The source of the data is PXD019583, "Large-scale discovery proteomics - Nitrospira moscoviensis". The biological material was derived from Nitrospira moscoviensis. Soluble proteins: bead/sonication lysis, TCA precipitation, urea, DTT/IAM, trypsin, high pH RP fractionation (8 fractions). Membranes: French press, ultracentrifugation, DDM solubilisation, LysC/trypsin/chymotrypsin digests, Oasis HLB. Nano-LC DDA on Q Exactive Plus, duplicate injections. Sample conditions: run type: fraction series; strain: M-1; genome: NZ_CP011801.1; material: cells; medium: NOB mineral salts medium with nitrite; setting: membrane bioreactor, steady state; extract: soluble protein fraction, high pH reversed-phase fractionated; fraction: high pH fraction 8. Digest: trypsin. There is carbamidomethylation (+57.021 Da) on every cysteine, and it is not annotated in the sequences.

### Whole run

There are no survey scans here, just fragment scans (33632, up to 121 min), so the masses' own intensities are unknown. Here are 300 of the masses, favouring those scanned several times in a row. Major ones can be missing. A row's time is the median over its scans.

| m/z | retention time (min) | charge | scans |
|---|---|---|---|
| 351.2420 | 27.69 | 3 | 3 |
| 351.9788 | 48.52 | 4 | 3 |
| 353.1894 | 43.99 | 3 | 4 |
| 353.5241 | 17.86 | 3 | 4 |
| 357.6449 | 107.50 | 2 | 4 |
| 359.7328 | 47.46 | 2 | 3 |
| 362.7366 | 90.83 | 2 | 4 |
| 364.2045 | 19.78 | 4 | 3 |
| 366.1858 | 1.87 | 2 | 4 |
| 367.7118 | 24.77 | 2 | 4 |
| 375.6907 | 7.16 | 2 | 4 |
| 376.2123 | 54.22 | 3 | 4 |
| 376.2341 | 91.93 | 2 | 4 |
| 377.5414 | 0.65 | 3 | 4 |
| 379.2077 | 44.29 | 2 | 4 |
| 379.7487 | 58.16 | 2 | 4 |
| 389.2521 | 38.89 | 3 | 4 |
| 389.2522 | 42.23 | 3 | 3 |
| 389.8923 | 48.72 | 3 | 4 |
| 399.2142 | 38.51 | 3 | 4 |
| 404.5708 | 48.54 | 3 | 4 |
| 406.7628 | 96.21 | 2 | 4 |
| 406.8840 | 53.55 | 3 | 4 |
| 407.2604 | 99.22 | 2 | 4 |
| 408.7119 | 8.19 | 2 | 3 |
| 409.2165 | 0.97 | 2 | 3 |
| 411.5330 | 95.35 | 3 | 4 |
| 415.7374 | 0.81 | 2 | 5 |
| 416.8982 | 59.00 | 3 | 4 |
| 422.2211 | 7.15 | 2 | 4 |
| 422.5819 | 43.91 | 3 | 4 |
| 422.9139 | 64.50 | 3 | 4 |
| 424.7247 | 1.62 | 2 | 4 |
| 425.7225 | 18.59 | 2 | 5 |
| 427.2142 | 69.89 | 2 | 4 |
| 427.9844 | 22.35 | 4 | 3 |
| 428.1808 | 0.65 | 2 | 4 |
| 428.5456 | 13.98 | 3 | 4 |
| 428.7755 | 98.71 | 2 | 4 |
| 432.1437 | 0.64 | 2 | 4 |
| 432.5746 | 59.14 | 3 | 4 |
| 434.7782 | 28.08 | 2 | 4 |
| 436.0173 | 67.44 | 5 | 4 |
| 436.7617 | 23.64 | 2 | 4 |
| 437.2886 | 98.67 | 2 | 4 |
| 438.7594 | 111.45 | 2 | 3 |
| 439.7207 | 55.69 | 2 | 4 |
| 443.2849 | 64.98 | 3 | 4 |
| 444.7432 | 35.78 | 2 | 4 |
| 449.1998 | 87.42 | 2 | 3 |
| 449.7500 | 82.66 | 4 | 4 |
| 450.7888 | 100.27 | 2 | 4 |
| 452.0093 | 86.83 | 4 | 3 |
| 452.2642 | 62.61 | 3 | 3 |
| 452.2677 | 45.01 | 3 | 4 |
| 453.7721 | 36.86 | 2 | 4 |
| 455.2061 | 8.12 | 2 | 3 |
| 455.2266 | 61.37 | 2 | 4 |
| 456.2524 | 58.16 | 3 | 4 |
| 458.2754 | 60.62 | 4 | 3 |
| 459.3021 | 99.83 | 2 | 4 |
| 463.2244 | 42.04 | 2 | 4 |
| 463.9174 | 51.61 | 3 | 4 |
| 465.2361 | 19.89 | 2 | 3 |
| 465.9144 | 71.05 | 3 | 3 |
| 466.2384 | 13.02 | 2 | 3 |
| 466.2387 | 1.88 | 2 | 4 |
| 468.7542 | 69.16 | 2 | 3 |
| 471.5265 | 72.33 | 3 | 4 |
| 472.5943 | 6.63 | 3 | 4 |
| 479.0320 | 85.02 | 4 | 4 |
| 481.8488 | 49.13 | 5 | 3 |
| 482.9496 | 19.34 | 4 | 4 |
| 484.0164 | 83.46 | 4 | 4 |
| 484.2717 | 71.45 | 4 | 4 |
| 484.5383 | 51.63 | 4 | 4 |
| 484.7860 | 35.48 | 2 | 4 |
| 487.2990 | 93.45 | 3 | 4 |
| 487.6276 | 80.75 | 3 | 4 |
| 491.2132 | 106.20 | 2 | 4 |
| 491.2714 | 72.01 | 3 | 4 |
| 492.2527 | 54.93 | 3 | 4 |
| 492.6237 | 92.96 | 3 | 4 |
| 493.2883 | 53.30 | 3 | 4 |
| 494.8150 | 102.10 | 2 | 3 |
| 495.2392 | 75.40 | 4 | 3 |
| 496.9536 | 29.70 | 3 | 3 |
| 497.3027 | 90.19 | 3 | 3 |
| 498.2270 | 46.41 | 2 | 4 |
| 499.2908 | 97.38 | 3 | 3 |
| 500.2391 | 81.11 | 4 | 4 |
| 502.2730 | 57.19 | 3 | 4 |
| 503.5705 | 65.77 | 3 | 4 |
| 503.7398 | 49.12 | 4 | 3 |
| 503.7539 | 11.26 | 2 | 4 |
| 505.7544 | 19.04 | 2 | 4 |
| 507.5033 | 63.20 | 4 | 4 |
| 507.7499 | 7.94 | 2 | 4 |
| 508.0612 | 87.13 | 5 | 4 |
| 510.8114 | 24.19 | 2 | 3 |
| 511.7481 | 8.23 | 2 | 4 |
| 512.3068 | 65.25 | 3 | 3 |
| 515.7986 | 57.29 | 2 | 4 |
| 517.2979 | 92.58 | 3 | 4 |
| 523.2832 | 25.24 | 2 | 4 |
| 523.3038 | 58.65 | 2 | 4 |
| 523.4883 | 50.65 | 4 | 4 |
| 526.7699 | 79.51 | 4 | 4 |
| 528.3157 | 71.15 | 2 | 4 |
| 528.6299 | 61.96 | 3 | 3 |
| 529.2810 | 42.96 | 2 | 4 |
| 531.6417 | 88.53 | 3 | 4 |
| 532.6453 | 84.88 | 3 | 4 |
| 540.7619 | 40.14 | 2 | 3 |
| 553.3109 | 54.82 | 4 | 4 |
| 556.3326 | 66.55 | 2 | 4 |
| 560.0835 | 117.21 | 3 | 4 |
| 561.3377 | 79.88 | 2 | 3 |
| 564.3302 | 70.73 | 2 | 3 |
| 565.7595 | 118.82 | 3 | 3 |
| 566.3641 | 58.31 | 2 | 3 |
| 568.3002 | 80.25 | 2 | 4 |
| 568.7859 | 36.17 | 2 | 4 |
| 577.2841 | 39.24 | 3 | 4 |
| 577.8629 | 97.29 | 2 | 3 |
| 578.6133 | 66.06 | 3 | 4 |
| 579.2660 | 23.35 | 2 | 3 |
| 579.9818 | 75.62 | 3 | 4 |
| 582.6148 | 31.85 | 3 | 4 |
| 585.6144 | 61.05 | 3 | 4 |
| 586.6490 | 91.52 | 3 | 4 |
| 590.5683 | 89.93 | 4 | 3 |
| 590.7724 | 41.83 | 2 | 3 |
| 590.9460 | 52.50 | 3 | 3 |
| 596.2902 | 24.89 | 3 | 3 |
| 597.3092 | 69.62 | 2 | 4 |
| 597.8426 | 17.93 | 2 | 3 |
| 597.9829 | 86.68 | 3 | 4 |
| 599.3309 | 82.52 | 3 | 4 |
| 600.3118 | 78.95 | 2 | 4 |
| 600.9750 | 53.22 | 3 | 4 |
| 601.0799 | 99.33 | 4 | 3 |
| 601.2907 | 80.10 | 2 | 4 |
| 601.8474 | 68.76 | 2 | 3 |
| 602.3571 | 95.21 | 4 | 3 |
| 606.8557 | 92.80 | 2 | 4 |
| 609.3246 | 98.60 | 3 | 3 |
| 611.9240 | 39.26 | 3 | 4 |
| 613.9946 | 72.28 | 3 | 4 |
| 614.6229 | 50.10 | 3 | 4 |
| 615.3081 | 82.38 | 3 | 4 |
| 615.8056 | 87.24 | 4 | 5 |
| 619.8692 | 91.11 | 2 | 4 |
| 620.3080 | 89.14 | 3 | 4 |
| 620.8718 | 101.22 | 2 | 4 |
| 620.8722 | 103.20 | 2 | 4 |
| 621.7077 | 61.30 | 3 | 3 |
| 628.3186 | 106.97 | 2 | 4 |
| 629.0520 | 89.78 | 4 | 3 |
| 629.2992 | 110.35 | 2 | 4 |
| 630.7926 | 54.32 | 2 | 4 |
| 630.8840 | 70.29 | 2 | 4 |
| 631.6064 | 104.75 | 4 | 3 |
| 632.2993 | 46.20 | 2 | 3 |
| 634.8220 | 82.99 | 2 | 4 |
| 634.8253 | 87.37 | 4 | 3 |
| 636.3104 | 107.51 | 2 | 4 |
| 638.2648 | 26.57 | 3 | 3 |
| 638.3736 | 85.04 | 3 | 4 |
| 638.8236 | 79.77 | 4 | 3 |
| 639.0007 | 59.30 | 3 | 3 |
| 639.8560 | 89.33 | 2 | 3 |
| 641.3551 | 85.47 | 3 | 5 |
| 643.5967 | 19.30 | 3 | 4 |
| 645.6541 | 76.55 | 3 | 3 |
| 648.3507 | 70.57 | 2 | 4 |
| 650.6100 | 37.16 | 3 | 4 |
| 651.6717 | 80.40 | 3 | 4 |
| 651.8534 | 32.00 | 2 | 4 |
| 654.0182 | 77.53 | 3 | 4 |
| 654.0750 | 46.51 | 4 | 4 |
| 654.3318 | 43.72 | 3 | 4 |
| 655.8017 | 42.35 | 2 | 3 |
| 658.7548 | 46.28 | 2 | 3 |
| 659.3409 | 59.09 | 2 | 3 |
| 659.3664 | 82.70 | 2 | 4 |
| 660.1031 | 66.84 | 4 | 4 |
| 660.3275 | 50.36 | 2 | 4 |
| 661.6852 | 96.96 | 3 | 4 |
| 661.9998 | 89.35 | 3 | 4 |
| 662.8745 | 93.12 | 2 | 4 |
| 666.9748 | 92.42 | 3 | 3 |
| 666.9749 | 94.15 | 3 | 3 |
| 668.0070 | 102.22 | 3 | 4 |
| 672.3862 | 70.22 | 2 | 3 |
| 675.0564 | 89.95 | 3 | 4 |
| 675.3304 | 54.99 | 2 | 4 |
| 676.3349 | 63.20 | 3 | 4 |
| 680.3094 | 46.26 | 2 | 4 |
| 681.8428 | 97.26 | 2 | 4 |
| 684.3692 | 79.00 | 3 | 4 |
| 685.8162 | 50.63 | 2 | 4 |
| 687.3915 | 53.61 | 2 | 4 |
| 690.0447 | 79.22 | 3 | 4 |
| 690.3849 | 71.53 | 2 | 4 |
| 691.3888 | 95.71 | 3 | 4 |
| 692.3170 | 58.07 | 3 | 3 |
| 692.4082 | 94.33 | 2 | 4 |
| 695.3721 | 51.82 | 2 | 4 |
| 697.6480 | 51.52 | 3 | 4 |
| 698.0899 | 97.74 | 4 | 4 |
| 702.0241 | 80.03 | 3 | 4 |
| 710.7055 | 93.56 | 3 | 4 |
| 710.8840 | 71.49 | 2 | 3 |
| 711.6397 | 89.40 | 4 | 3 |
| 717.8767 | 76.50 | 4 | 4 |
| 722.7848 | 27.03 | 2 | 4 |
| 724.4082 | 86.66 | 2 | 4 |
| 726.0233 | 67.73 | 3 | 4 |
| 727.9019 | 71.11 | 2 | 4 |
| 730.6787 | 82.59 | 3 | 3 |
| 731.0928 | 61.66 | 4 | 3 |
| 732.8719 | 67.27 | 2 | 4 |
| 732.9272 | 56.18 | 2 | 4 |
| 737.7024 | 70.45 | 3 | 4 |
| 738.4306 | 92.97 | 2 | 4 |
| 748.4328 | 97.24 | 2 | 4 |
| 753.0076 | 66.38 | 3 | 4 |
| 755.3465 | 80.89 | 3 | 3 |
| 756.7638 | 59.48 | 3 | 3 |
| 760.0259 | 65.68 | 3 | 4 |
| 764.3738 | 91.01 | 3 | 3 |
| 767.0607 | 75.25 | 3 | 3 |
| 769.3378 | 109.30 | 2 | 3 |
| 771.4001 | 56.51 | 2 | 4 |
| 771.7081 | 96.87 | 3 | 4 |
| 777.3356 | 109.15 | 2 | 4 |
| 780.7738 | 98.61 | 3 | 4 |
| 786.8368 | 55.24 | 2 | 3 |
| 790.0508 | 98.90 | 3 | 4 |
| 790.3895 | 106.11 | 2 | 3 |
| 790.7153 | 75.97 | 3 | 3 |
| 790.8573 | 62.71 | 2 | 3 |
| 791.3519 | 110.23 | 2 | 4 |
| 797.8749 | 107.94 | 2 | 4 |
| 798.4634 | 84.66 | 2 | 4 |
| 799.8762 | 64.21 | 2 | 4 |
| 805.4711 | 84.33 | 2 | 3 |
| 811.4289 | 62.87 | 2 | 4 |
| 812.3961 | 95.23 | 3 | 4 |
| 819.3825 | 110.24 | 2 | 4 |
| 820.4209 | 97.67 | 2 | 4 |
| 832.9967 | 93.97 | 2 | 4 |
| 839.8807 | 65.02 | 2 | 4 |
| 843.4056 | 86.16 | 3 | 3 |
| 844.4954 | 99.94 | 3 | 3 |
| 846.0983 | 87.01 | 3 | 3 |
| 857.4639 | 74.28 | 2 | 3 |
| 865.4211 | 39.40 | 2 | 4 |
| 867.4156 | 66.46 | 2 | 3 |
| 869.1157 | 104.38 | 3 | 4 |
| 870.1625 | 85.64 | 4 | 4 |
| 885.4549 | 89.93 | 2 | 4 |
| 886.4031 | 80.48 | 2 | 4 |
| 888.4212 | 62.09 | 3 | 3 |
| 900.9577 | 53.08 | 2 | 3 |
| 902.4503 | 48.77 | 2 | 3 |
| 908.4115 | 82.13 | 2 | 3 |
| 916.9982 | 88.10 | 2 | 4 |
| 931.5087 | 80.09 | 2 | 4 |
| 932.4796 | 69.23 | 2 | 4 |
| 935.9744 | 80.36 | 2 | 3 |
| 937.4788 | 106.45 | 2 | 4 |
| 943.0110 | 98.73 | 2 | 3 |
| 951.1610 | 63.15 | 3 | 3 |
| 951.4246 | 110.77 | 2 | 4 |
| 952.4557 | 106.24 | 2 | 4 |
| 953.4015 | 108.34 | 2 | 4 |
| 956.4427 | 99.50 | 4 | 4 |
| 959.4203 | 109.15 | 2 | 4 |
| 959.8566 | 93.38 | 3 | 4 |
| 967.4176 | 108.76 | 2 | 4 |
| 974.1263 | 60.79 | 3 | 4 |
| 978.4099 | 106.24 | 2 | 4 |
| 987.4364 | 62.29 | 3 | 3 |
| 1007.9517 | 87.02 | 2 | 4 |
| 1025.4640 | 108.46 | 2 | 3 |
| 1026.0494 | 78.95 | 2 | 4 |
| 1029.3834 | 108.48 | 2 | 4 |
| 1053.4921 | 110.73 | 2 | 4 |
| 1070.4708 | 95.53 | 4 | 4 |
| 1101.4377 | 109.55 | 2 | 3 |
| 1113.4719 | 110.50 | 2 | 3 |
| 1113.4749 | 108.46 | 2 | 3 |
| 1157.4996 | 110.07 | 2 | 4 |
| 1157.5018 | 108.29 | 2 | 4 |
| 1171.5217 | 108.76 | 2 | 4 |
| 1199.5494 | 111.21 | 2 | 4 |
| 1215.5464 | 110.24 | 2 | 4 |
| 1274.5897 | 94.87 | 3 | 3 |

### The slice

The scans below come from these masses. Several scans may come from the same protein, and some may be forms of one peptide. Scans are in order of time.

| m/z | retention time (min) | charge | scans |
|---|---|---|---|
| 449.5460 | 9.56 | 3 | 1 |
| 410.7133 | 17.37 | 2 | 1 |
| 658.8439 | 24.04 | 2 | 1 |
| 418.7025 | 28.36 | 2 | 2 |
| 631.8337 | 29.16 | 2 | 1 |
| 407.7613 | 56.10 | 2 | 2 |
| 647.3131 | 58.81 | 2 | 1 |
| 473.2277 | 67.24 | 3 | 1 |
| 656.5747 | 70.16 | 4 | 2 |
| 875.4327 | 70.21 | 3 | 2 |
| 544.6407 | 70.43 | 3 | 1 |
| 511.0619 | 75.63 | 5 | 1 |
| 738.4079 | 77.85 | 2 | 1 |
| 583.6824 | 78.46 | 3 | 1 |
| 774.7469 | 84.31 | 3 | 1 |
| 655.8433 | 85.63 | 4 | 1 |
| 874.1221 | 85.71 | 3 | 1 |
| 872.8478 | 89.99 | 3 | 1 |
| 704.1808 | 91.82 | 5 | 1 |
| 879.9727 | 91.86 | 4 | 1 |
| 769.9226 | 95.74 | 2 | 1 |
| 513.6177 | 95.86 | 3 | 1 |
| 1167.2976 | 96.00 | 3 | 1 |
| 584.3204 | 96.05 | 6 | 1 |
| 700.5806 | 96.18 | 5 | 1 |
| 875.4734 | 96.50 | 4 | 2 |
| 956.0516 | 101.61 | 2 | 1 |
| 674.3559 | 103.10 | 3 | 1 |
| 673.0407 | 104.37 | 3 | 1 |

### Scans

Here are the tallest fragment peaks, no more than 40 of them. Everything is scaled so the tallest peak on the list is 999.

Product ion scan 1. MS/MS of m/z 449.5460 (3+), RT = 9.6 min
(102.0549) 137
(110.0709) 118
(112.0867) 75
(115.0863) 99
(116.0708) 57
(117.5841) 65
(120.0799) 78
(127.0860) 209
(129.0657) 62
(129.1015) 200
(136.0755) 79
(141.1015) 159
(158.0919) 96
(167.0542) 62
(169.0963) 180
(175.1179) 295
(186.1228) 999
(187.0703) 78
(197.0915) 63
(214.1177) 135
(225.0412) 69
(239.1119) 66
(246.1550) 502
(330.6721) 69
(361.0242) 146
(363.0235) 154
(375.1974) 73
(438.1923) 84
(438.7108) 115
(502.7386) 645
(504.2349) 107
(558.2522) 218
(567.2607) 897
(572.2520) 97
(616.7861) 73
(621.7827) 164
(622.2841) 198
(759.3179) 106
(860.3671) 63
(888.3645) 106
Match: NVEGASEREEAR
Probability: 99%
Protein: HEAT repeat domain-containing protein (NITMOv2_4497, A0A0K2GIV6)
Annotation:
102.0549,Imm-E
112.0867,Imm-R-NH3
129.0657,internal GA
158.0919,y1-NH3
175.1179,y1
186.1228,a2
187.0703,internal EG
197.0915,b2-NH3
214.1177,b2
246.1550,y2
330.6721,y5^2
375.1974,y3
438.7108,y7^2
502.7386,y9^2
504.2349,y4
558.2522,b6
567.2607,y10^2

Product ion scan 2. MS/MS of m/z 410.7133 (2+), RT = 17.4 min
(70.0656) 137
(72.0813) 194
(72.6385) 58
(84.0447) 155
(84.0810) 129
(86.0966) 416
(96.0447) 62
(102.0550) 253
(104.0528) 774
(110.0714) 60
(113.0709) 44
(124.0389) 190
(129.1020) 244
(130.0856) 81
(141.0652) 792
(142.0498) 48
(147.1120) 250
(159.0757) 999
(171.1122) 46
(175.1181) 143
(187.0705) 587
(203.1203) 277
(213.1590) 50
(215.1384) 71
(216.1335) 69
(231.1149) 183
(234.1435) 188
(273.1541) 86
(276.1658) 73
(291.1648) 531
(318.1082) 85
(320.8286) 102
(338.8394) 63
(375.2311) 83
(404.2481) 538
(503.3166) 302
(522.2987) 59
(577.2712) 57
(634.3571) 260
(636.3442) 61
Match: GEMVLGSK
Probability: 99%
Protein: NADH-quinone oxidoreductase subunit F (nuoF, A0A0K2G7R9)
Annotation:
72.0813,Imm-V
84.0447,Imm-E-H2O
84.0810,Imm-K-NH3
86.0966,Imm-L/I
102.0550,Imm-E
104.0528,Imm-M
129.1020,y1-H2O
130.0856,y1-NH3
147.1120,y1
159.0757,a2
171.1122,internal LG
187.0705,b2
203.1203,internal MV-CO
213.1590,internal VL
216.1335,y2-H2O
231.1149,internal MV
234.1435,y2
273.1541,y3-H2O
291.1648,y3
318.1082,b3
404.2481,y4
503.3166,y5
634.3571,y6

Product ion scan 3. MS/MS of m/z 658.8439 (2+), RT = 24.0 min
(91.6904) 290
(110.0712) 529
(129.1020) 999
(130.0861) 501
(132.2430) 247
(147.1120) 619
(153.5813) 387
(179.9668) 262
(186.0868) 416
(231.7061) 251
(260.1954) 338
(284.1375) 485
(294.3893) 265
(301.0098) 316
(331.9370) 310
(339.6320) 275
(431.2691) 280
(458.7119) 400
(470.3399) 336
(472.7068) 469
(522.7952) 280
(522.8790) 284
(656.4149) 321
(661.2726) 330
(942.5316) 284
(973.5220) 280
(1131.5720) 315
Match: NASHNHPWLLK
Probability: 99%
Protein: Putative Peptidyl-prolyl cis-trans isomerase D (NITMOv2_0866, A0A0K2G8J9)
Annotation:
110.0712,Imm-H
129.1020,y1-H2O
130.0861,y1-NH3
147.1120,y1
186.0868,b2
260.1954,y2
472.7068,b8^2
522.7952,y8^2
656.4149,y5
661.2726,b6

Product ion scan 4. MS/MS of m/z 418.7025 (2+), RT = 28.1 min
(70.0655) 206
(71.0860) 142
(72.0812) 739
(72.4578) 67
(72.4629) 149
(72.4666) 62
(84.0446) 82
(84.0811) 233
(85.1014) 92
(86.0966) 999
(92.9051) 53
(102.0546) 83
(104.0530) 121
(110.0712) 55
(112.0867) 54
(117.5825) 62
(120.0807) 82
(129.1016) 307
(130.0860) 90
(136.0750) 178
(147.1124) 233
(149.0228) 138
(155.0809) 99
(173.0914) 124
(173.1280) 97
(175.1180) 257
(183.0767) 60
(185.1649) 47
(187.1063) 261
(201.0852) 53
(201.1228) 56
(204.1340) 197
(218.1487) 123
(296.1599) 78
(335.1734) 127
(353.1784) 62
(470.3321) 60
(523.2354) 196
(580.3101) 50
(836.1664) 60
Match: EALGMMGK
Probability: 99%
Protein: 4-hydroxy-tetrahydrodipicolinate synthase (dapA, A0A0K2G8B5)
Annotation:
84.0446,Imm-E-H2O
84.0811,Imm-K-NH3
86.0966,Imm-L/I
102.0546,a1
104.0530,Imm-M
129.1016,y1-H2O
130.0860,y1-NH3
147.1124,y1
173.0914,a2
183.0767,b2-H2O
187.1063,y2-NH3
201.0852,b2
204.1340,y2
296.1599,b3-H2O
335.1734,y3
353.1784,b4-H2O
523.2354,y5

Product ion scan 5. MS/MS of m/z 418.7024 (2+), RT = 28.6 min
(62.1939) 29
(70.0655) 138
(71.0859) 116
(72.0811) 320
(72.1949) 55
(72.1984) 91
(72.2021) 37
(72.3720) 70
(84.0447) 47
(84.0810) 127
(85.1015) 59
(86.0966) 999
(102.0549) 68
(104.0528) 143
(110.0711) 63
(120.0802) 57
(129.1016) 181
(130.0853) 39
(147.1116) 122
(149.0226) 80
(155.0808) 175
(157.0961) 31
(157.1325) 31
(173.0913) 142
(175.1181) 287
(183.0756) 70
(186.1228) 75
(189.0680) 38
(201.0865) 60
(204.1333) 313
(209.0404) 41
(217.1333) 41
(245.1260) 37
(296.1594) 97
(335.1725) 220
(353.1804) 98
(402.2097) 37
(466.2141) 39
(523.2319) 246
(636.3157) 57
The same precursor as scan 4 and at about the same time. Recurring here: that scan's b2, y1, y2, y3 and y5.
Match: EALGMMGK
Probability: 99%
Protein: 4-hydroxy-tetrahydrodipicolinate synthase (dapA, A0A0K2G8B5)
Annotation:
84.0447,Imm-E-H2O
84.0810,Imm-K-NH3
86.0966,Imm-L/I
102.0549,a1
104.0528,Imm-M
129.1016,y1-H2O
130.0853,y1-NH3
147.1116,y1
173.0913,a2
183.0756,b2-H2O
186.1228,y2-H2O
189.0680,internal GM
201.0865,b2
204.1333,y2
296.1594,b3-H2O
335.1725,y3
353.1804,b4-H2O
466.2141,y4
523.2319,y5
636.3157,y6

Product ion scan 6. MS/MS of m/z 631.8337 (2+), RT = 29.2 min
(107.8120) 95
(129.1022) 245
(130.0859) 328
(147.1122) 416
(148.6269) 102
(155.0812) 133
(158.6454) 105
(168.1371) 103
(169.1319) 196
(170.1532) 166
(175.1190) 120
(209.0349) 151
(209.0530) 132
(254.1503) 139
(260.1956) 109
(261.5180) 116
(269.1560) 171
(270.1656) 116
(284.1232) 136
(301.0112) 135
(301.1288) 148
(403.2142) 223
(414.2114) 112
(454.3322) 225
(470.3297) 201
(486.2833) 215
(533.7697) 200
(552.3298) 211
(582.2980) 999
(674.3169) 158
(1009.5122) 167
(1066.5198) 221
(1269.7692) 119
Match: VPGEFKDETIK
Probability: 99%
Protein: Putative Peptidyl-prolyl cis-trans isomerase D (NITMOv2_0866, A0A0K2G8J9)
Annotation:
129.1022,y1-H2O
130.0859,y1-NH3
147.1122,y1
169.1319,a2
254.1503,b3
260.1956,y2
284.1232,internal PGE
533.7697,y9^2
582.2980,y10^2
1009.5122,y8

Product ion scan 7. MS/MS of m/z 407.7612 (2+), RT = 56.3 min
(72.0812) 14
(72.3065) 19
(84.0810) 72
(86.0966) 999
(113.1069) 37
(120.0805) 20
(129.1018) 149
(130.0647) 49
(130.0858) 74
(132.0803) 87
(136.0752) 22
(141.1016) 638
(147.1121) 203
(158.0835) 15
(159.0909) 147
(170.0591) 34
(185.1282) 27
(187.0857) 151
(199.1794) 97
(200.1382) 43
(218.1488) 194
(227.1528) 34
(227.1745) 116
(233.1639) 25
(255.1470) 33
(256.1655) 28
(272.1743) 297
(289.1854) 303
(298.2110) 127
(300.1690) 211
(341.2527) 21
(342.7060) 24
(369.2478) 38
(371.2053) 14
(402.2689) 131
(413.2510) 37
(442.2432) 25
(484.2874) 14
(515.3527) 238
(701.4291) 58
Match: LWLIAAK
Probability: 99%
Protein: Putative Peptidyl-prolyl cis-trans isomerase D (NITMOv2_0866, A0A0K2G8J9)
Annotation:
84.0810,Imm-K-NH3
86.0966,Imm-L/I
129.1018,y1-H2O
130.0858,y1-NH3
147.1121,y1
159.0909,Imm-W
185.1282,internal IA
199.1794,internal LI-CO
200.1382,y2-H2O
218.1488,y2
227.1745,internal LI
256.1655,internal IAA
272.1743,a2
289.1854,y3
298.2110,internal LIA
300.1690,b2
342.7060,y6-NH3^2
369.2478,internal LIAA
402.2689,y4
413.2510,b3
484.2874,internal WLIA
515.3527,y5
701.4291,y6

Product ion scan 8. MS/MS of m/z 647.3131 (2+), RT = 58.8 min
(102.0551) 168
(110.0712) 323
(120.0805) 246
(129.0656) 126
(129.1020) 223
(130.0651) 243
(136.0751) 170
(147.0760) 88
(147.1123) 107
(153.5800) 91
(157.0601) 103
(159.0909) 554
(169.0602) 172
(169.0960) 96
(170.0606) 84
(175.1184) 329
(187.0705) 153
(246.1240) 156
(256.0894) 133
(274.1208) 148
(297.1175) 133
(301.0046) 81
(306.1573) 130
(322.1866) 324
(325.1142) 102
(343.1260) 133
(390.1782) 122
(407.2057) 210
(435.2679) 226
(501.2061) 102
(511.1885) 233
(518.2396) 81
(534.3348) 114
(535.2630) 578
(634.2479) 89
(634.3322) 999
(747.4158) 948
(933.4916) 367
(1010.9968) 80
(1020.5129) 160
Match: EGSSWLVQTMR
Probability: 99%
Protein: NADH-quinone oxidoreductase subunit F (nuoF, A0A0K2G7R9)
Annotation:
102.0551,a1
159.0909,Imm-W
169.0602,b2-H2O
175.1184,y1
187.0705,b2
256.0894,b3-H2O
306.1573,y2
343.1260,b4-H2O
390.1782,y3-NH3
407.2057,y3
518.2396,y4-NH3
535.2630,y4
634.3322,y5
747.4158,y6
933.4916,y7

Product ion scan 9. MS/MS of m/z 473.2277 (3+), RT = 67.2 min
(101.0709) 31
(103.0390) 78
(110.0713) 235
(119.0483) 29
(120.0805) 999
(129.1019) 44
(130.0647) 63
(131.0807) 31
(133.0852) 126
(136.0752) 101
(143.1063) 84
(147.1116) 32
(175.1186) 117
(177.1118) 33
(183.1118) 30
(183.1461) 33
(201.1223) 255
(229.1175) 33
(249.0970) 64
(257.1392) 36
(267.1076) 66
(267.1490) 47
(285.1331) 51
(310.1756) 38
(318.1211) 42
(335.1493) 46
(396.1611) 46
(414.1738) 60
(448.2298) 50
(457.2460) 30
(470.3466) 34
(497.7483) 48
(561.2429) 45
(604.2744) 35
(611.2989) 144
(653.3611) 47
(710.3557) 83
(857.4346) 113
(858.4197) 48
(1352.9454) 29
Match: FFEHFVYICR
Probability: 99%
Protein: Mannosylglycerate hydrolase MGH1-like glycoside hydrolase domain-containing protein (NITMOv2_0996, A0A0K2G902)
Annotation:
110.0713,Imm-H
120.0805,Imm-F
136.0752,Imm-Y
175.1186,y1
249.0970,internal EH-H2O
257.1392,internal HF-CO
267.1076,internal EH
267.1490,a2
285.1331,internal HF
318.1211,y2-NH3
335.1493,y2
414.1738,internal FEH
448.2298,y3
497.7483,y7^2
561.2429,b4
611.2989,y4
710.3557,y5
857.4346,y6

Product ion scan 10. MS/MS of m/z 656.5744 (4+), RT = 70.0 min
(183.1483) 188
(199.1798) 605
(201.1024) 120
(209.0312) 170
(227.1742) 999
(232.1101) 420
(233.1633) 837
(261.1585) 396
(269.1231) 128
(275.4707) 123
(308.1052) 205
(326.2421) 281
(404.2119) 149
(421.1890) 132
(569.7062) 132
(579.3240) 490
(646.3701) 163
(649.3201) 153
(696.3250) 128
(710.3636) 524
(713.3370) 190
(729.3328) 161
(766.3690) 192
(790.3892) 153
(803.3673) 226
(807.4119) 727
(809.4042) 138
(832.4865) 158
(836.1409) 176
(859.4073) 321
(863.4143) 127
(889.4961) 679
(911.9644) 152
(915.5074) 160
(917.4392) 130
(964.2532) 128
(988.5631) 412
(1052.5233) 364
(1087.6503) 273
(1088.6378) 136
Match: IFCVSGHVTRPGNYEVPMGVTFR
Probability: 90%
Protein: NADH-quinone oxidoreductase subunit F (nuoF, A0A0K2G7R9)
Annotation:
233.1633,a2
261.1585,b2
269.1231,internal PGN
404.2119,y7^2
421.1890,b3
579.3240,y5
710.3636,y6
790.3892,y7-NH3
807.4119,y7
859.4073,b15^2
911.9644,y16^2
1052.5233,y19^2

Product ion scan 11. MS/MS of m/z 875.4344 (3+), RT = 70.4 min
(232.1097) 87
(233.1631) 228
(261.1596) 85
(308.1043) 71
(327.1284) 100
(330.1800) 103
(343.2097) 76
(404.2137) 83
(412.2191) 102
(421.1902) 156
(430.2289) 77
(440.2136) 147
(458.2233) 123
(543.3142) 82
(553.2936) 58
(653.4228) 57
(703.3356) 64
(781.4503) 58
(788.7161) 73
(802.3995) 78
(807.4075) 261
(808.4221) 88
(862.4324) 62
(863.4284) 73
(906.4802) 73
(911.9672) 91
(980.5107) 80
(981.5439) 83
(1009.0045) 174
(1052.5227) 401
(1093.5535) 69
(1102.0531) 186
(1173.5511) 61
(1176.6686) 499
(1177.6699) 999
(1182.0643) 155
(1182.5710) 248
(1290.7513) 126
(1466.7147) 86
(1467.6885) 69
Match: IFCVSGHVTRPGNYEVPMGVTFR at M+1
Probability: 90%
Protein: NADH-quinone oxidoreductase subunit F (nuoF, A0A0K2G7R9)
Annotation:
233.1631,a2
261.1596,b2
404.2137,y7^2
421.1902,b3
807.4075,y7
862.4324,y15^2
906.4802,y8
911.9672,y16^2
980.5107,y17^2
1009.0045,y18^2
1052.5227,y19^2
1093.5535,y20-NH3^2
1102.0531,y20^2
1173.5511,y21-NH3^2
1182.0643,y21^2
1182.5710,y21^2 13C
1466.7147,y13

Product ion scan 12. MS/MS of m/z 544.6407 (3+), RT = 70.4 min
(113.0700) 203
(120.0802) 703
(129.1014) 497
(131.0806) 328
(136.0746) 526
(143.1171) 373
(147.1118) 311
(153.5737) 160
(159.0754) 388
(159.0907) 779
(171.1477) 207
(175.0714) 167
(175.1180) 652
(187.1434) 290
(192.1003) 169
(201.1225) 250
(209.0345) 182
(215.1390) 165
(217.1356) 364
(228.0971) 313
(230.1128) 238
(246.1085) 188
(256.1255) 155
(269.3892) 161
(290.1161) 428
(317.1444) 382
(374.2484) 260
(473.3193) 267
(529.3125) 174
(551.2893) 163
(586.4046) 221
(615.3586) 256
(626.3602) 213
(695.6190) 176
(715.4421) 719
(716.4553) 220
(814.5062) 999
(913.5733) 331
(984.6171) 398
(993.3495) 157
Match: TGMLSSAAVVELVAKR
Probability: 99%
Protein: hydroxymethylpyrimidine kinase (thiD, A0A0K2G988)
Annotation:
131.0806,a2
159.0754,b2
175.1180,y1
228.0971,internal SSA-H2O
230.1128,internal SAA
246.1085,internal SSA
290.1161,b3
317.1444,internal SSAA
374.2484,y3
473.3193,y4
586.4046,y5
615.3586,y12^2
715.4421,y6
814.5062,y7
913.5733,y8
984.6171,y9

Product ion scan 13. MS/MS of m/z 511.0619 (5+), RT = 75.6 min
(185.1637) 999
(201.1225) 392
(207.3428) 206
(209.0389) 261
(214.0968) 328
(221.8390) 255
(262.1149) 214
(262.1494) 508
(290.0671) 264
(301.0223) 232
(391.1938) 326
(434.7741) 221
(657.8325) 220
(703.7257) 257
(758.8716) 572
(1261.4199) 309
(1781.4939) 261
Match: VIMDLVLNHTSDRHPWFVESR
Probability: 60%
Other contenders: other [40%]
Protein: Putative alpha-glucosidase (aglA, A0A0K2GHC2), if the peptide is right
Annotation:
185.1637,a2
262.1494,y2
391.1938,y3
758.8716,y12^2

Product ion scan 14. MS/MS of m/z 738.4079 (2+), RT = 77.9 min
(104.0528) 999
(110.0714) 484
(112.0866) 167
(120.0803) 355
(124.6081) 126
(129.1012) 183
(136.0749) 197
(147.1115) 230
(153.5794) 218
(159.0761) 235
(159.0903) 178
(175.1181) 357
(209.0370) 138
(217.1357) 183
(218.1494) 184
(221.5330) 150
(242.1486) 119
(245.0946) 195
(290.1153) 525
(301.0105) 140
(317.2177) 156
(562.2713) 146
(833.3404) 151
Against scan 12, this peptide measures about 156.10 Da lighter. Recurring here: scan 12's b2 and b3. Moved by the same mass: scan 12's y3 to 218.1494 (y2 here), y4 to 317.2177 (y3 here).
Match: TGMLSSAAVVELVAK
Probability: 90%
Protein: hydroxymethylpyrimidine kinase (thiD, A0A0K2G988)
Annotation:
104.0528,Imm-M
129.1012,y1-H2O
147.1115,y1
159.0761,b2
218.1494,y2
242.1486,internal AAV
290.1153,b3
317.2177,y3

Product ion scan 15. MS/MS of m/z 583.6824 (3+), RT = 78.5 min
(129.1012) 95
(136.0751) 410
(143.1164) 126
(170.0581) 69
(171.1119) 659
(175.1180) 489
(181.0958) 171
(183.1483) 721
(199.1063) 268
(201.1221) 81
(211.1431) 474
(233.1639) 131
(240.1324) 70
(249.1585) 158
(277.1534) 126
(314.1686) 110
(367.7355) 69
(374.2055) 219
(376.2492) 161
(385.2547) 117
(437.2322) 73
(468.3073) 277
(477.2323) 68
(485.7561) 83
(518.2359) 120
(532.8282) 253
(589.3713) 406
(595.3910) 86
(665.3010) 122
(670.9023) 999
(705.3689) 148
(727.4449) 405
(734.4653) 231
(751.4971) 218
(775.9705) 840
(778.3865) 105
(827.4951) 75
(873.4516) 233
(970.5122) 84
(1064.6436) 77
Match: PTPLYLEAIPIRPLR
Probability: 99%
Protein: HEAT repeat domain-containing protein (NITMOv2_4497, A0A0K2GIV6)
Annotation:
136.0751,Imm-Y
171.1119,a2
175.1180,y1
181.0958,b2-H2O
183.1483,internal PL-CO
199.1063,b2
211.1431,internal PL
249.1585,internal LY-CO
277.1534,internal LY
314.1686,internal LEA
367.7355,y6-NH3^2
374.2055,internal PLY
376.2492,y6^2
385.2547,y3
468.3073,y8^2
477.2323,internal YLEA
532.8282,y9^2
589.3713,y10^2
670.9023,y11^2
727.4449,y12^2
734.4653,y6-NH3
751.4971,y6
775.9705,y13^2
1064.6436,y9

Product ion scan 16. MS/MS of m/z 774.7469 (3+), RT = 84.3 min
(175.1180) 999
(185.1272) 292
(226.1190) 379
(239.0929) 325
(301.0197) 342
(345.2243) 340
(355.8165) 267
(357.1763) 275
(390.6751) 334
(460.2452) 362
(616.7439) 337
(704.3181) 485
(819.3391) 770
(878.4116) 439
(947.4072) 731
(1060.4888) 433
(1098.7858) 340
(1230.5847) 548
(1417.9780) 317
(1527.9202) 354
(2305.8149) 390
Match: LKDPQAGVALVGLLQDEDDAVR
Probability: 90%
Protein: HEAT repeat domain-containing protein (NITMOv2_4497, A0A0K2GIV6)
Annotation:
175.1180,y1
185.1272,internal AL
226.1190,internal PQ
345.2243,y3
357.1763,internal LQD
460.2452,y4
704.3181,y6
819.3391,y7
947.4072,y8
1060.4888,y9
1230.5847,y11

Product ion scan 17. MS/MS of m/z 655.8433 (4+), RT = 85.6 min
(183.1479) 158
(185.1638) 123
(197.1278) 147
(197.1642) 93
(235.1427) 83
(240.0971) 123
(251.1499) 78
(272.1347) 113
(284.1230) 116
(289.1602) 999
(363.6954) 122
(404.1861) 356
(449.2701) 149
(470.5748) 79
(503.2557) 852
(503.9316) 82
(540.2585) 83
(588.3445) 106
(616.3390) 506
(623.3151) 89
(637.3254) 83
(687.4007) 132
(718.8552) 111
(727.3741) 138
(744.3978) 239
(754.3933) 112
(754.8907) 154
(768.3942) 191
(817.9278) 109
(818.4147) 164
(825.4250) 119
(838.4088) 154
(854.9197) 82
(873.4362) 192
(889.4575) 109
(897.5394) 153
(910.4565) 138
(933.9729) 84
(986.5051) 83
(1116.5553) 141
Match: VPGEFKDETIKQYVIEQLVDNR
Probability: 90%
Protein: Putative Peptidyl-prolyl cis-trans isomerase D (NITMOv2_0866, A0A0K2G8J9)
Annotation:
197.1278,b2
272.1347,y2-NH3
284.1230,internal PGE
289.1602,y2
363.6954,y6-H2O^2
404.1861,y3
503.2557,y4
616.3390,y5
727.3741,y6-NH3
744.3978,y6
768.3942,b13^2
817.9278,b14^2
873.4362,y7
1116.5553,b10

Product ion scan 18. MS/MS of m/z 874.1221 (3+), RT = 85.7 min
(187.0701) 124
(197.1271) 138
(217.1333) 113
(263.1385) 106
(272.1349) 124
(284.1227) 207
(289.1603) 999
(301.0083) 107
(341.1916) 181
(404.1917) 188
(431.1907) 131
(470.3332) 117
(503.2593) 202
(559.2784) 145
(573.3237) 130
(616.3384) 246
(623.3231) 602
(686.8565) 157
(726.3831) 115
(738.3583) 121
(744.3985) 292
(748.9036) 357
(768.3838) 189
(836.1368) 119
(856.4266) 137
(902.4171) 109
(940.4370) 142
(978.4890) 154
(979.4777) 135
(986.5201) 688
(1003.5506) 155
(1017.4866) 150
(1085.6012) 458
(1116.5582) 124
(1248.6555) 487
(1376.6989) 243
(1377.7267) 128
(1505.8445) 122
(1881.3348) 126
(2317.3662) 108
The same neutral mass as scan 17, in a different charge state and at about the same time. The peaks in common include that scan's b2, b10, b13^2, y2, y3, y4, y5 and y6.
Match: VPGEFKDETIKQYVIEQLVDNR
Probability: 99%
Protein: Putative Peptidyl-prolyl cis-trans isomerase D (NITMOv2_0866, A0A0K2G8J9)
Annotation:
187.0701,internal GE
197.1271,b2
263.1385,internal YV
272.1349,y2-NH3
284.1227,internal PGE
289.1603,y2
404.1917,y3
431.1907,internal PGEF
503.2593,y4
616.3384,y5
686.8565,b12^2
726.3831,y6-H2O
744.3985,y6
768.3838,b13^2
856.4266,y7-NH3
902.4171,b8
986.5201,y8
1085.6012,y9
1116.5582,b10
1248.6555,y10
1376.6989,y11

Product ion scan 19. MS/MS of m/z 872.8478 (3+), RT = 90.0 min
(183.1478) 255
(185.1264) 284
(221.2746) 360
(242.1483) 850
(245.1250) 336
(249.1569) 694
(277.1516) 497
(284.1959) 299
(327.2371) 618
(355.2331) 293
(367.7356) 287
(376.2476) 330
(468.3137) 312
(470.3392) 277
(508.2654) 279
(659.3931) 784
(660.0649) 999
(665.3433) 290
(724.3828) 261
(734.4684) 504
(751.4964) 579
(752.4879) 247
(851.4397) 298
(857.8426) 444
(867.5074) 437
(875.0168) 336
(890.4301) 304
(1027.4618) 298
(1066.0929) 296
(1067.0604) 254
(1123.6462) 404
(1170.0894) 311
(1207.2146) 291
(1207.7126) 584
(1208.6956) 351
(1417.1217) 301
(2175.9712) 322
Match: ALGLIGDARPTPLYLEAIPIRPLR at M+1
Probability: 90%
Protein: HEAT repeat domain-containing protein (NITMOv2_4497, A0A0K2GIV6)
Annotation:
185.1264,b2
242.1483,b3
284.1959,internal LGL
327.2371,a4
355.2331,b4
367.7356,y6-NH3^2
376.2476,y6^2
468.3137,b5
734.4684,y6-NH3
751.4964,y6
867.5074,b9
875.0168,y15^2
1066.0929,y19-NH3^2
1207.2146,y22-H2O^2
1207.7126,y22-NH3^2

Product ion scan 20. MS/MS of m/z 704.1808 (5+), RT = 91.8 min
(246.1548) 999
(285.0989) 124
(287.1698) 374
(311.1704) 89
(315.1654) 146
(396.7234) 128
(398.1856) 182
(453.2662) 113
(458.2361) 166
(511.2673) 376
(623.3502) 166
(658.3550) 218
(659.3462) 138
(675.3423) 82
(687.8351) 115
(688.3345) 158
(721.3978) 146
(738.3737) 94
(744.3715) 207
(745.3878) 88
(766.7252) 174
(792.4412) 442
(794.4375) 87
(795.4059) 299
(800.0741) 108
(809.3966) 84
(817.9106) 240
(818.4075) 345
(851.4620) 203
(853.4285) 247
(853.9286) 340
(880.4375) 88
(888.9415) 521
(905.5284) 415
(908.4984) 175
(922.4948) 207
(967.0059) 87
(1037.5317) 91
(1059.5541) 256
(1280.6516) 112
Match: M(+15.99)HLIPLALLVTPNVHEAQQLSGVEIHSLPDAR at M+2
Probability: 85%
Other contenders: other [15%]
Protein: hydroxymethylpyrimidine kinase (thiD, A0A0K2G988)
Annotation:
246.1548,y2
285.0989,b2
311.1704,internal PNV
396.7234,b7^2
398.1856,b3
453.2662,b8^2
458.2361,y4
511.2673,b4
658.3550,y6
721.3978,b6
792.4412,b7
795.4059,y7
800.0741,y22^3
905.5284,b8
908.4984,y8
1037.5317,y9
1280.6516,y12

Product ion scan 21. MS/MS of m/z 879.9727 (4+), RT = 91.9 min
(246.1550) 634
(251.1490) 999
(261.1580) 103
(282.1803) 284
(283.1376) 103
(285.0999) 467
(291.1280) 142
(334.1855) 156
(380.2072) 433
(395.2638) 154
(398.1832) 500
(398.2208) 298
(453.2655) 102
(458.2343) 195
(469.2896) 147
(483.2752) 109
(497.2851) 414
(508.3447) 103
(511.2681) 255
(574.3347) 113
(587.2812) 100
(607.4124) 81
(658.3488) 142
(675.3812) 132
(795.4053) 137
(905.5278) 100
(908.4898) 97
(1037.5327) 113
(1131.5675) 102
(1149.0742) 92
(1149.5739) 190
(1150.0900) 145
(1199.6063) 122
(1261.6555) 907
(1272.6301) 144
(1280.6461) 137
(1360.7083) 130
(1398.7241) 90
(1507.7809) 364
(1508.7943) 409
Match: M(+15.99)HLIPLALLVTPNVHEAQQLSGVEIHSLPDAR at M+2
Probability: 85%
Other contenders: other [15%]
Protein: hydroxymethylpyrimidine kinase (thiD, A0A0K2G988)
Annotation:
246.1550,y2
282.1803,internal PLA
285.0999,b2
334.1855,b3-CH4SO
395.2638,internal IPLA
398.1832,b3
453.2655,b8^2
458.2343,y4
483.2752,a4
508.3447,internal PLALL
511.2681,b4
607.4124,internal PLALLV
658.3488,y6
795.4053,y7
905.5278,b8
908.4898,y8
1037.5327,y9
1149.0742,y21^2
1149.5739,y21^2 13C
1199.6063,y22^2
1280.6461,y12

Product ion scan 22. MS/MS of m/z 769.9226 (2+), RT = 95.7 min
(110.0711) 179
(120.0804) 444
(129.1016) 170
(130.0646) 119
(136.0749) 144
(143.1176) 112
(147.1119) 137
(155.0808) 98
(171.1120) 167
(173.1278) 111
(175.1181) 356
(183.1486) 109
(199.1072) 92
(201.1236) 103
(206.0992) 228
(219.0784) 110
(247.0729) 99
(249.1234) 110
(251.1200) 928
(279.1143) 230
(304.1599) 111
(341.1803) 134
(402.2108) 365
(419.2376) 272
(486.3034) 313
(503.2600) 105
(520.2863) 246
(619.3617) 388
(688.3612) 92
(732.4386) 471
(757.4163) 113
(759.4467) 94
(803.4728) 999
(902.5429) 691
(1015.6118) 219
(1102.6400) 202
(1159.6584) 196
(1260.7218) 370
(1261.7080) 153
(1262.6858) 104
Match: MFTGSLVAIVTPFR
Probability: 99%
Protein: 4-hydroxy-tetrahydrodipicolinate synthase (dapA, A0A0K2G8B5)
Annotation:
120.0804,Imm-F
143.1176,internal VA-CO
171.1120,internal VA
173.1278,internal SL-CO
175.1181,y1
199.1072,internal TP
201.1236,internal SL
249.1234,internal FT
251.1200,a2
279.1143,b2
402.2108,y3-NH3
419.2376,y3
503.2600,y4-NH3
520.2863,y4
619.3617,y5
732.4386,y6
803.4728,y7
902.5429,y8
1015.6118,y9
1102.6400,y10
1159.6584,y11
1260.7218,y12

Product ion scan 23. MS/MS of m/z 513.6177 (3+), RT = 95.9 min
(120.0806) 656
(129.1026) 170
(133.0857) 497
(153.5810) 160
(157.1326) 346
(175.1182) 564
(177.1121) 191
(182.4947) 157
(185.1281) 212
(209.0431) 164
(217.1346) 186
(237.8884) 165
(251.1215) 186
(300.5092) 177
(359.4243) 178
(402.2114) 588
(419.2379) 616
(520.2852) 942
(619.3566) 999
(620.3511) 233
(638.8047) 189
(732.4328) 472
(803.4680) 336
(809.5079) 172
The same neutral mass as scan 22, at another charge and at about the same time. The peaks in common include that scan's y1, y3, y4, y5, y6 and y7.
Match: MFTGSLVAIVTPFR
Probability: 90%
Protein: 4-hydroxy-tetrahydrodipicolinate synthase (dapA, A0A0K2G8B5)
Annotation:
120.0806,Imm-F
157.1326,internal AI-CO
175.1182,y1
185.1281,internal AI
251.1215,a2
402.2114,y3-NH3
419.2379,y3
520.2852,y4
619.3566,y5
732.4328,y6
803.4680,y7

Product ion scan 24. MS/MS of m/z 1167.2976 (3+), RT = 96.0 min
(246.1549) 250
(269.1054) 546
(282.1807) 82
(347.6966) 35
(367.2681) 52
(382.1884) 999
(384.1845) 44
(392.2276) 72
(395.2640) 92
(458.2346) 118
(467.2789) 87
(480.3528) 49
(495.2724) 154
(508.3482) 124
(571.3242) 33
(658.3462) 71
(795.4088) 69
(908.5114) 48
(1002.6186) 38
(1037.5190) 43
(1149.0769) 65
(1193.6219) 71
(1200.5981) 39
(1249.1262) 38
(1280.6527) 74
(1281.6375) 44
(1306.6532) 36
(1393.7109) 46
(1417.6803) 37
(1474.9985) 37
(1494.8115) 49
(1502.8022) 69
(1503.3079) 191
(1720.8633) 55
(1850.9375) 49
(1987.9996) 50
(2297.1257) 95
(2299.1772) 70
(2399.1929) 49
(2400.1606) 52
Match: MHLIPLALLVTPNVHEAQQLSGVEIHSLPDAR at M+1
Probability: 90%
Protein: hydroxymethylpyrimidine kinase (thiD, A0A0K2G988)
Annotation:
246.1549,y2
269.1054,b2
282.1807,internal PLA
382.1884,b3
395.2640,internal IPLA
458.2346,y4
467.2789,a4
495.2724,b4
508.3482,internal PLALL
571.3242,y5
658.3462,y6
795.4088,y7
1002.6186,b9
1037.5190,y9
1149.0769,y21^2
1193.6219,y11
1249.1262,y23^2
1280.6527,y12
1502.8022,y28^2
1503.3079,y28^2 13C
1720.8633,y16
2297.1257,y21

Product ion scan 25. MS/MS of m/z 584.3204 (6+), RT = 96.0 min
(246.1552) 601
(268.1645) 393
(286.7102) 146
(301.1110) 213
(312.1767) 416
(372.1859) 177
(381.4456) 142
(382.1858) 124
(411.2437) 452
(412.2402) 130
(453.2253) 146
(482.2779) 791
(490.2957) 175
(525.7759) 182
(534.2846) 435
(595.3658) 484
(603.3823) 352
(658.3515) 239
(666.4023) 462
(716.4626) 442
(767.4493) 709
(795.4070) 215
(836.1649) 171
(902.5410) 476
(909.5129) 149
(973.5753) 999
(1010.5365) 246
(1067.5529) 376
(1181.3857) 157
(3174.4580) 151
Match: MHLIPLALLVTPNVHEAQQLSGVEIHSLPDAR at M+2
Probability: 50%
Other contenders: other [50%]
Protein: hydroxymethylpyrimidine kinase (thiD, A0A0K2G988), if the peptide is right
Annotation:
246.1552,y2
382.1858,b3
658.3515,y6
795.4070,y7

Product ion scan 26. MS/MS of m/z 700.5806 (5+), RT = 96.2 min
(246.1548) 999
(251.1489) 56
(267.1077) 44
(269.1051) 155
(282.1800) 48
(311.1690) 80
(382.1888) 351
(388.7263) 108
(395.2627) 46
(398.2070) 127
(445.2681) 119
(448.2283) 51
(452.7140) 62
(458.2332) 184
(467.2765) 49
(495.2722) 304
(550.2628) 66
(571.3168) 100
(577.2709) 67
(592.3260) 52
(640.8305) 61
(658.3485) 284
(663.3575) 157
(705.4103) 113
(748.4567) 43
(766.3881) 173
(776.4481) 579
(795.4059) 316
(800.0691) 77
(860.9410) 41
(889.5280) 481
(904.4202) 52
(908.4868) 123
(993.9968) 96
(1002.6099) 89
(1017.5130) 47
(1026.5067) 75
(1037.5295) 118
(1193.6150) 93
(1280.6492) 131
Match: MHLIPLALLVTPNVHEAQQLSGVEIHSLPDAR
Probability: 99%
Protein: hydroxymethylpyrimidine kinase (thiD, A0A0K2G988)
Annotation:
246.1548,y2
251.1489,internal HL
267.1077,internal HE
269.1051,b2
282.1800,internal PLA
311.1690,internal PNV
382.1888,b3
388.7263,b7^2
395.2627,internal IPLA
398.2070,y7^2
445.2681,b8^2
448.2283,internal PNVH
458.2332,y4
467.2765,a4
495.2722,b4
571.3168,y5
577.2709,internal PNVHE
592.3260,b5
640.8305,y12^2
658.3485,y6
705.4103,b6
766.3881,y21^3
776.4481,b7
795.4059,y7
800.0691,y22^3
860.9410,y16^2
889.5280,b8
908.4868,y8
993.9968,y18^2
1002.6099,b9
1037.5295,y9
1193.6150,y11
1280.6492,y12

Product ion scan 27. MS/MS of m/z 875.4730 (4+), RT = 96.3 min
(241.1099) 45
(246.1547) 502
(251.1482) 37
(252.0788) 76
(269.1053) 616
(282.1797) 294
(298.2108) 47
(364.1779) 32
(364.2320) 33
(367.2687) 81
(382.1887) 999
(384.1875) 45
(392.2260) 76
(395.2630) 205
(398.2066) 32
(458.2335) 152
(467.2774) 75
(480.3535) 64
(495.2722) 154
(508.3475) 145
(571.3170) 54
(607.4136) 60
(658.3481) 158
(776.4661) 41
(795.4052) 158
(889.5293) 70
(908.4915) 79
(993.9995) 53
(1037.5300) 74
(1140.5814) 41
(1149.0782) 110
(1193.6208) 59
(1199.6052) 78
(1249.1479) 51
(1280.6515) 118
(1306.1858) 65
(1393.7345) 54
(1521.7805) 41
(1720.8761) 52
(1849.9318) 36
The same neutral mass as scan 26, in a different charge state and at about the same time. The peaks in common include scan 26's y6, y7, y7^2, y8, y9, y11, y12 and y18^2.
Match: MHLIPLALLVTPNVHEAQQLSGVEIHSLPDAR
Probability: 99%
Protein: hydroxymethylpyrimidine kinase (thiD, A0A0K2G988)
Annotation:
241.1099,a2
246.1547,y2
251.1482,internal HL
269.1053,b2
282.1797,internal PLA
298.2108,internal LAL
364.1779,b3-H2O
364.2320,internal HLI
382.1887,b3
395.2630,internal IPLA
398.2066,y7^2
458.2335,y4
467.2774,a4
495.2722,b4
508.3475,internal PLALL
571.3170,y5
607.4136,internal PLALLV
658.3481,y6
795.4052,y7
889.5293,b8
908.4915,y8
993.9995,y18^2
1037.5300,y9
1149.0782,y21^2
1193.6208,y11
1199.6052,y22^2
1249.1479,y23^2
1280.6515,y12
1393.7345,y13
1521.7805,y14
1720.8761,y16
1849.9318,y17

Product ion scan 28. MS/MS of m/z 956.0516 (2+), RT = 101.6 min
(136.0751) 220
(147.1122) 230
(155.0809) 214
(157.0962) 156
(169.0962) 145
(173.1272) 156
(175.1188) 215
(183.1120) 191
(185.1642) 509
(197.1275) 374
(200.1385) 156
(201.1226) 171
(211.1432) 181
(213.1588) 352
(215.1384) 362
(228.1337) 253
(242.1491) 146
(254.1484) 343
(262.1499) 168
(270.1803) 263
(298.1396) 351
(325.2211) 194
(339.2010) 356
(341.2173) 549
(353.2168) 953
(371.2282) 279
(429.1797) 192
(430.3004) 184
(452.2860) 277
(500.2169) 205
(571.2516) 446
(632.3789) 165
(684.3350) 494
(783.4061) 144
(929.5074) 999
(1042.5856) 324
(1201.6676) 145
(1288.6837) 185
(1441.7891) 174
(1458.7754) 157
Match: GVITVTANLLPAEMAALVK
Probability: 99%
Protein: 4-hydroxy-tetrahydrodipicolinate synthase (dapA, A0A0K2G8B5)
Annotation:
147.1122,y1
157.0962,b2
270.1803,b3
298.1396,internal PAE
341.2173,internal NLL
353.2168,b4-H2O
371.2282,b4
429.1797,internal PAEM
430.3004,y4
452.2860,b5-H2O
500.2169,internal PAEMA
571.2516,internal PAEMAA
632.3789,y6
929.5074,y9
1042.5856,y10
1441.7891,y14

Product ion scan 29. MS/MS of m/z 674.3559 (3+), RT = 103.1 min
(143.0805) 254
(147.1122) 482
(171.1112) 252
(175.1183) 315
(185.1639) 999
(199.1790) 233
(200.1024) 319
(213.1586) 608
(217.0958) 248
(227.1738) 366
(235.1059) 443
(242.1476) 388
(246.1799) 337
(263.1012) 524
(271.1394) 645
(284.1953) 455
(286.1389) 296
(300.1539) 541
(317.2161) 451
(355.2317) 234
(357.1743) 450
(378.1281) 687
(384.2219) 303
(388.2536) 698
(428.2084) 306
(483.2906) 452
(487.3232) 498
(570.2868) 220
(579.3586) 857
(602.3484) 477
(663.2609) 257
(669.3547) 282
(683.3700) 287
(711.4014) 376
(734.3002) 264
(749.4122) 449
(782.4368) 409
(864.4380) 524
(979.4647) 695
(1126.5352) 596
Match: IVAAQIDAIFDDFDVAAVK
Probability: 99%
Protein: hydroxymethylpyrimidine kinase (thiD, A0A0K2G988)
Annotation:
143.0805,internal AA
147.1122,y1
171.1112,internal VA
185.1639,a2
200.1024,internal AQ
213.1586,b2
235.1059,internal FD-CO
242.1476,internal QI
246.1799,y2
263.1012,internal FD
271.1394,internal AAQ
284.1953,b3
286.1389,internal DVA
300.1539,internal IDA
317.2161,y3
355.2317,b4
357.1743,internal QID
378.1281,internal FDD
384.2219,internal AAQI
388.2536,y4
428.2084,internal AQID
483.2906,b5
487.3232,y5
602.3484,y6
711.4014,b7
749.4122,y7
782.4368,b8
864.4380,y8
979.4647,y9
1126.5352,y10

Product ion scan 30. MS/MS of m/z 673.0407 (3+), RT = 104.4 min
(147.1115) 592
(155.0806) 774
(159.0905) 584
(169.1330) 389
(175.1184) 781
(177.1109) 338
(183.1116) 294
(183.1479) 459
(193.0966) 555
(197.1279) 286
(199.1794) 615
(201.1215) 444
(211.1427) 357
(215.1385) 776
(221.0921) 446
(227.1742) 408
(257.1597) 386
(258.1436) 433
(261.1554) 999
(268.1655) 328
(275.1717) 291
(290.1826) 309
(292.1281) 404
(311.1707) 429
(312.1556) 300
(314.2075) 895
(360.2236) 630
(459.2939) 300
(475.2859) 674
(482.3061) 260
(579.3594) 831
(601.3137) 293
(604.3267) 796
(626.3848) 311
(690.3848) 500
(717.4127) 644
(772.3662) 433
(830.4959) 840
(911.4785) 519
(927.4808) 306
Match: GPIWFPVNYLLIESLQK
Probability: 99%
Protein: Mannosylglycerate hydrolase MGH1-like glycoside hydrolase domain-containing protein (NITMOv2_0996, A0A0K2G902)
Annotation:
147.1115,y1
155.0806,b2
159.0905,Imm-W
257.1597,y2-H2O
258.1436,y2-NH3
268.1655,b3
275.1717,y2
311.1707,internal PVN
475.2859,y4
601.3137,b5
604.3267,y5
717.4127,y6
830.4959,y7
911.4785,b8

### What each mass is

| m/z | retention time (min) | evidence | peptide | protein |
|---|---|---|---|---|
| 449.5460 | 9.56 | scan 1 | NVEGASEREEAR | HEAT repeat domain-containing protein (A0A0K2GIV6) |
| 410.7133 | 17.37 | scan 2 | GEMVLGSK | nuoF |
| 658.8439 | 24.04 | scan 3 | NASHNHPWLLK | Putative Peptidyl-prolyl cis-trans isomerase D (A0A0K2G8J9) |
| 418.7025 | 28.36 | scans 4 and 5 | EALGMMGK | dapA |
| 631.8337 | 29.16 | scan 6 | VPGEFKDETIK | Putative Peptidyl-prolyl cis-trans isomerase D (A0A0K2G8J9) |
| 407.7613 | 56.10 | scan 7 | LWLIAAK | Putative Peptidyl-prolyl cis-trans isomerase D (A0A0K2G8J9) |
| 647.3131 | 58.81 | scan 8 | EGSSWLVQTMR | nuoF |
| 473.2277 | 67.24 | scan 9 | FFEHFVYICR | Mannosylglycerate hydrolase MGH1-like glycoside hydrolase domain-containing protein (A0A0K2G902) |
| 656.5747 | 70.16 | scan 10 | IFCVSGHVTRPGNYEVPMGVTFR | nuoF |
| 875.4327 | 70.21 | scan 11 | IFCVSGHVTRPGNYEVPMGVTFR at M+1 | nuoF |
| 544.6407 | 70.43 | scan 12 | TGMLSSAAVVELVAKR | thiD |
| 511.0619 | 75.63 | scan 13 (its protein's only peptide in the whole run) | VIMDLVLNHTSDRHPWFVESR (uncertain) | aglA, if the peptide is right (rests on one peptide) |
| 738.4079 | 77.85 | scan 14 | TGMLSSAAVVELVAK | thiD |
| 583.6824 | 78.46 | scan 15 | PTPLYLEAIPIRPLR | HEAT repeat domain-containing protein (A0A0K2GIV6) |
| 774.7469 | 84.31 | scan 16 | LKDPQAGVALVGLLQDEDDAVR | HEAT repeat domain-containing protein (A0A0K2GIV6) |
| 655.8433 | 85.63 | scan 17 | VPGEFKDETIKQYVIEQLVDNR | Putative Peptidyl-prolyl cis-trans isomerase D (A0A0K2G8J9) |
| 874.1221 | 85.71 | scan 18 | VPGEFKDETIKQYVIEQLVDNR | Putative Peptidyl-prolyl cis-trans isomerase D (A0A0K2G8J9) |
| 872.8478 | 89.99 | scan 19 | ALGLIGDARPTPLYLEAIPIRPLR at M+1 | HEAT repeat domain-containing protein (A0A0K2GIV6) |
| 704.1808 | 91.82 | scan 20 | M(+15.99)HLIPLALLVTPNVHEAQQLSGVEIHSLPDAR at M+2 | thiD |
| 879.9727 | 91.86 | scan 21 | M(+15.99)HLIPLALLVTPNVHEAQQLSGVEIHSLPDAR at M+2 | thiD |
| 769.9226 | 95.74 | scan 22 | MFTGSLVAIVTPFR | dapA |
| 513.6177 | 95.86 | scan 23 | MFTGSLVAIVTPFR | dapA |
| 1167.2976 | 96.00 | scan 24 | MHLIPLALLVTPNVHEAQQLSGVEIHSLPDAR at M+1 | thiD |
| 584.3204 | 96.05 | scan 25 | MHLIPLALLVTPNVHEAQQLSGVEIHSLPDAR at M+2 (only a guess) | thiD, if the peptide is right |
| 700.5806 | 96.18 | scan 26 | MHLIPLALLVTPNVHEAQQLSGVEIHSLPDAR | thiD |
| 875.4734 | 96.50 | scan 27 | MHLIPLALLVTPNVHEAQQLSGVEIHSLPDAR | thiD |
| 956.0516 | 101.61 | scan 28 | GVITVTANLLPAEMAALVK | dapA |
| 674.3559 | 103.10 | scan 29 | IVAAQIDAIFDDFDVAAVK | thiD |
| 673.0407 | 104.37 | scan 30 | GPIWFPVNYLLIESLQK | Mannosylglycerate hydrolase MGH1-like glycoside hydrolase domain-containing protein (A0A0K2G902) |

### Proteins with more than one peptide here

- Scans 1, 15, 16 and 19: 4 peptides of HEAT repeat domain-containing protein (NITMOv2_4497, A0A0K2GIV6). These scans cover residues 61-82, 201-212 and 280-303 of its 365 residues.
- Scans 2, 8, 10 and 11: 3 peptides of NADH-quinone oxidoreductase subunit F (nuoF, A0A0K2G7R9). These scans cover residues 128-135, 244-266 and 354-364 of its 435 residues.
- Scans 3, 6, 7, 17 and 18: 4 peptides of Putative Peptidyl-prolyl cis-trans isomerase D (NITMOv2_0866, A0A0K2G8J9). These scans cover residues 7-17 and 72-100 of its 232 residues.
- Scans 4, 5, 22, 23 and 28: 3 peptides of 4-hydroxy-tetrahydrodipicolinate synthase (dapA, A0A0K2G8B5). These scans cover residues 1-14, 200-218 and 253-260 of its 290 residues.
- Scans 9 and 30: 2 peptides of Mannosylglycerate hydrolase MGH1-like glycoside hydrolase domain-containing protein (NITMOv2_0996, A0A0K2G902). These scans cover residues 604-613 and 776-792 of its 892 residues.
- Scans 12, 14, 20, 21, 24, 26, 27 and 29: 4 peptides of hydroxymethylpyrimidine kinase (thiD, A0A0K2G988). These scans cover residues 61-95 and 129-160 of its 266 residues. Scan 25 may belong here too.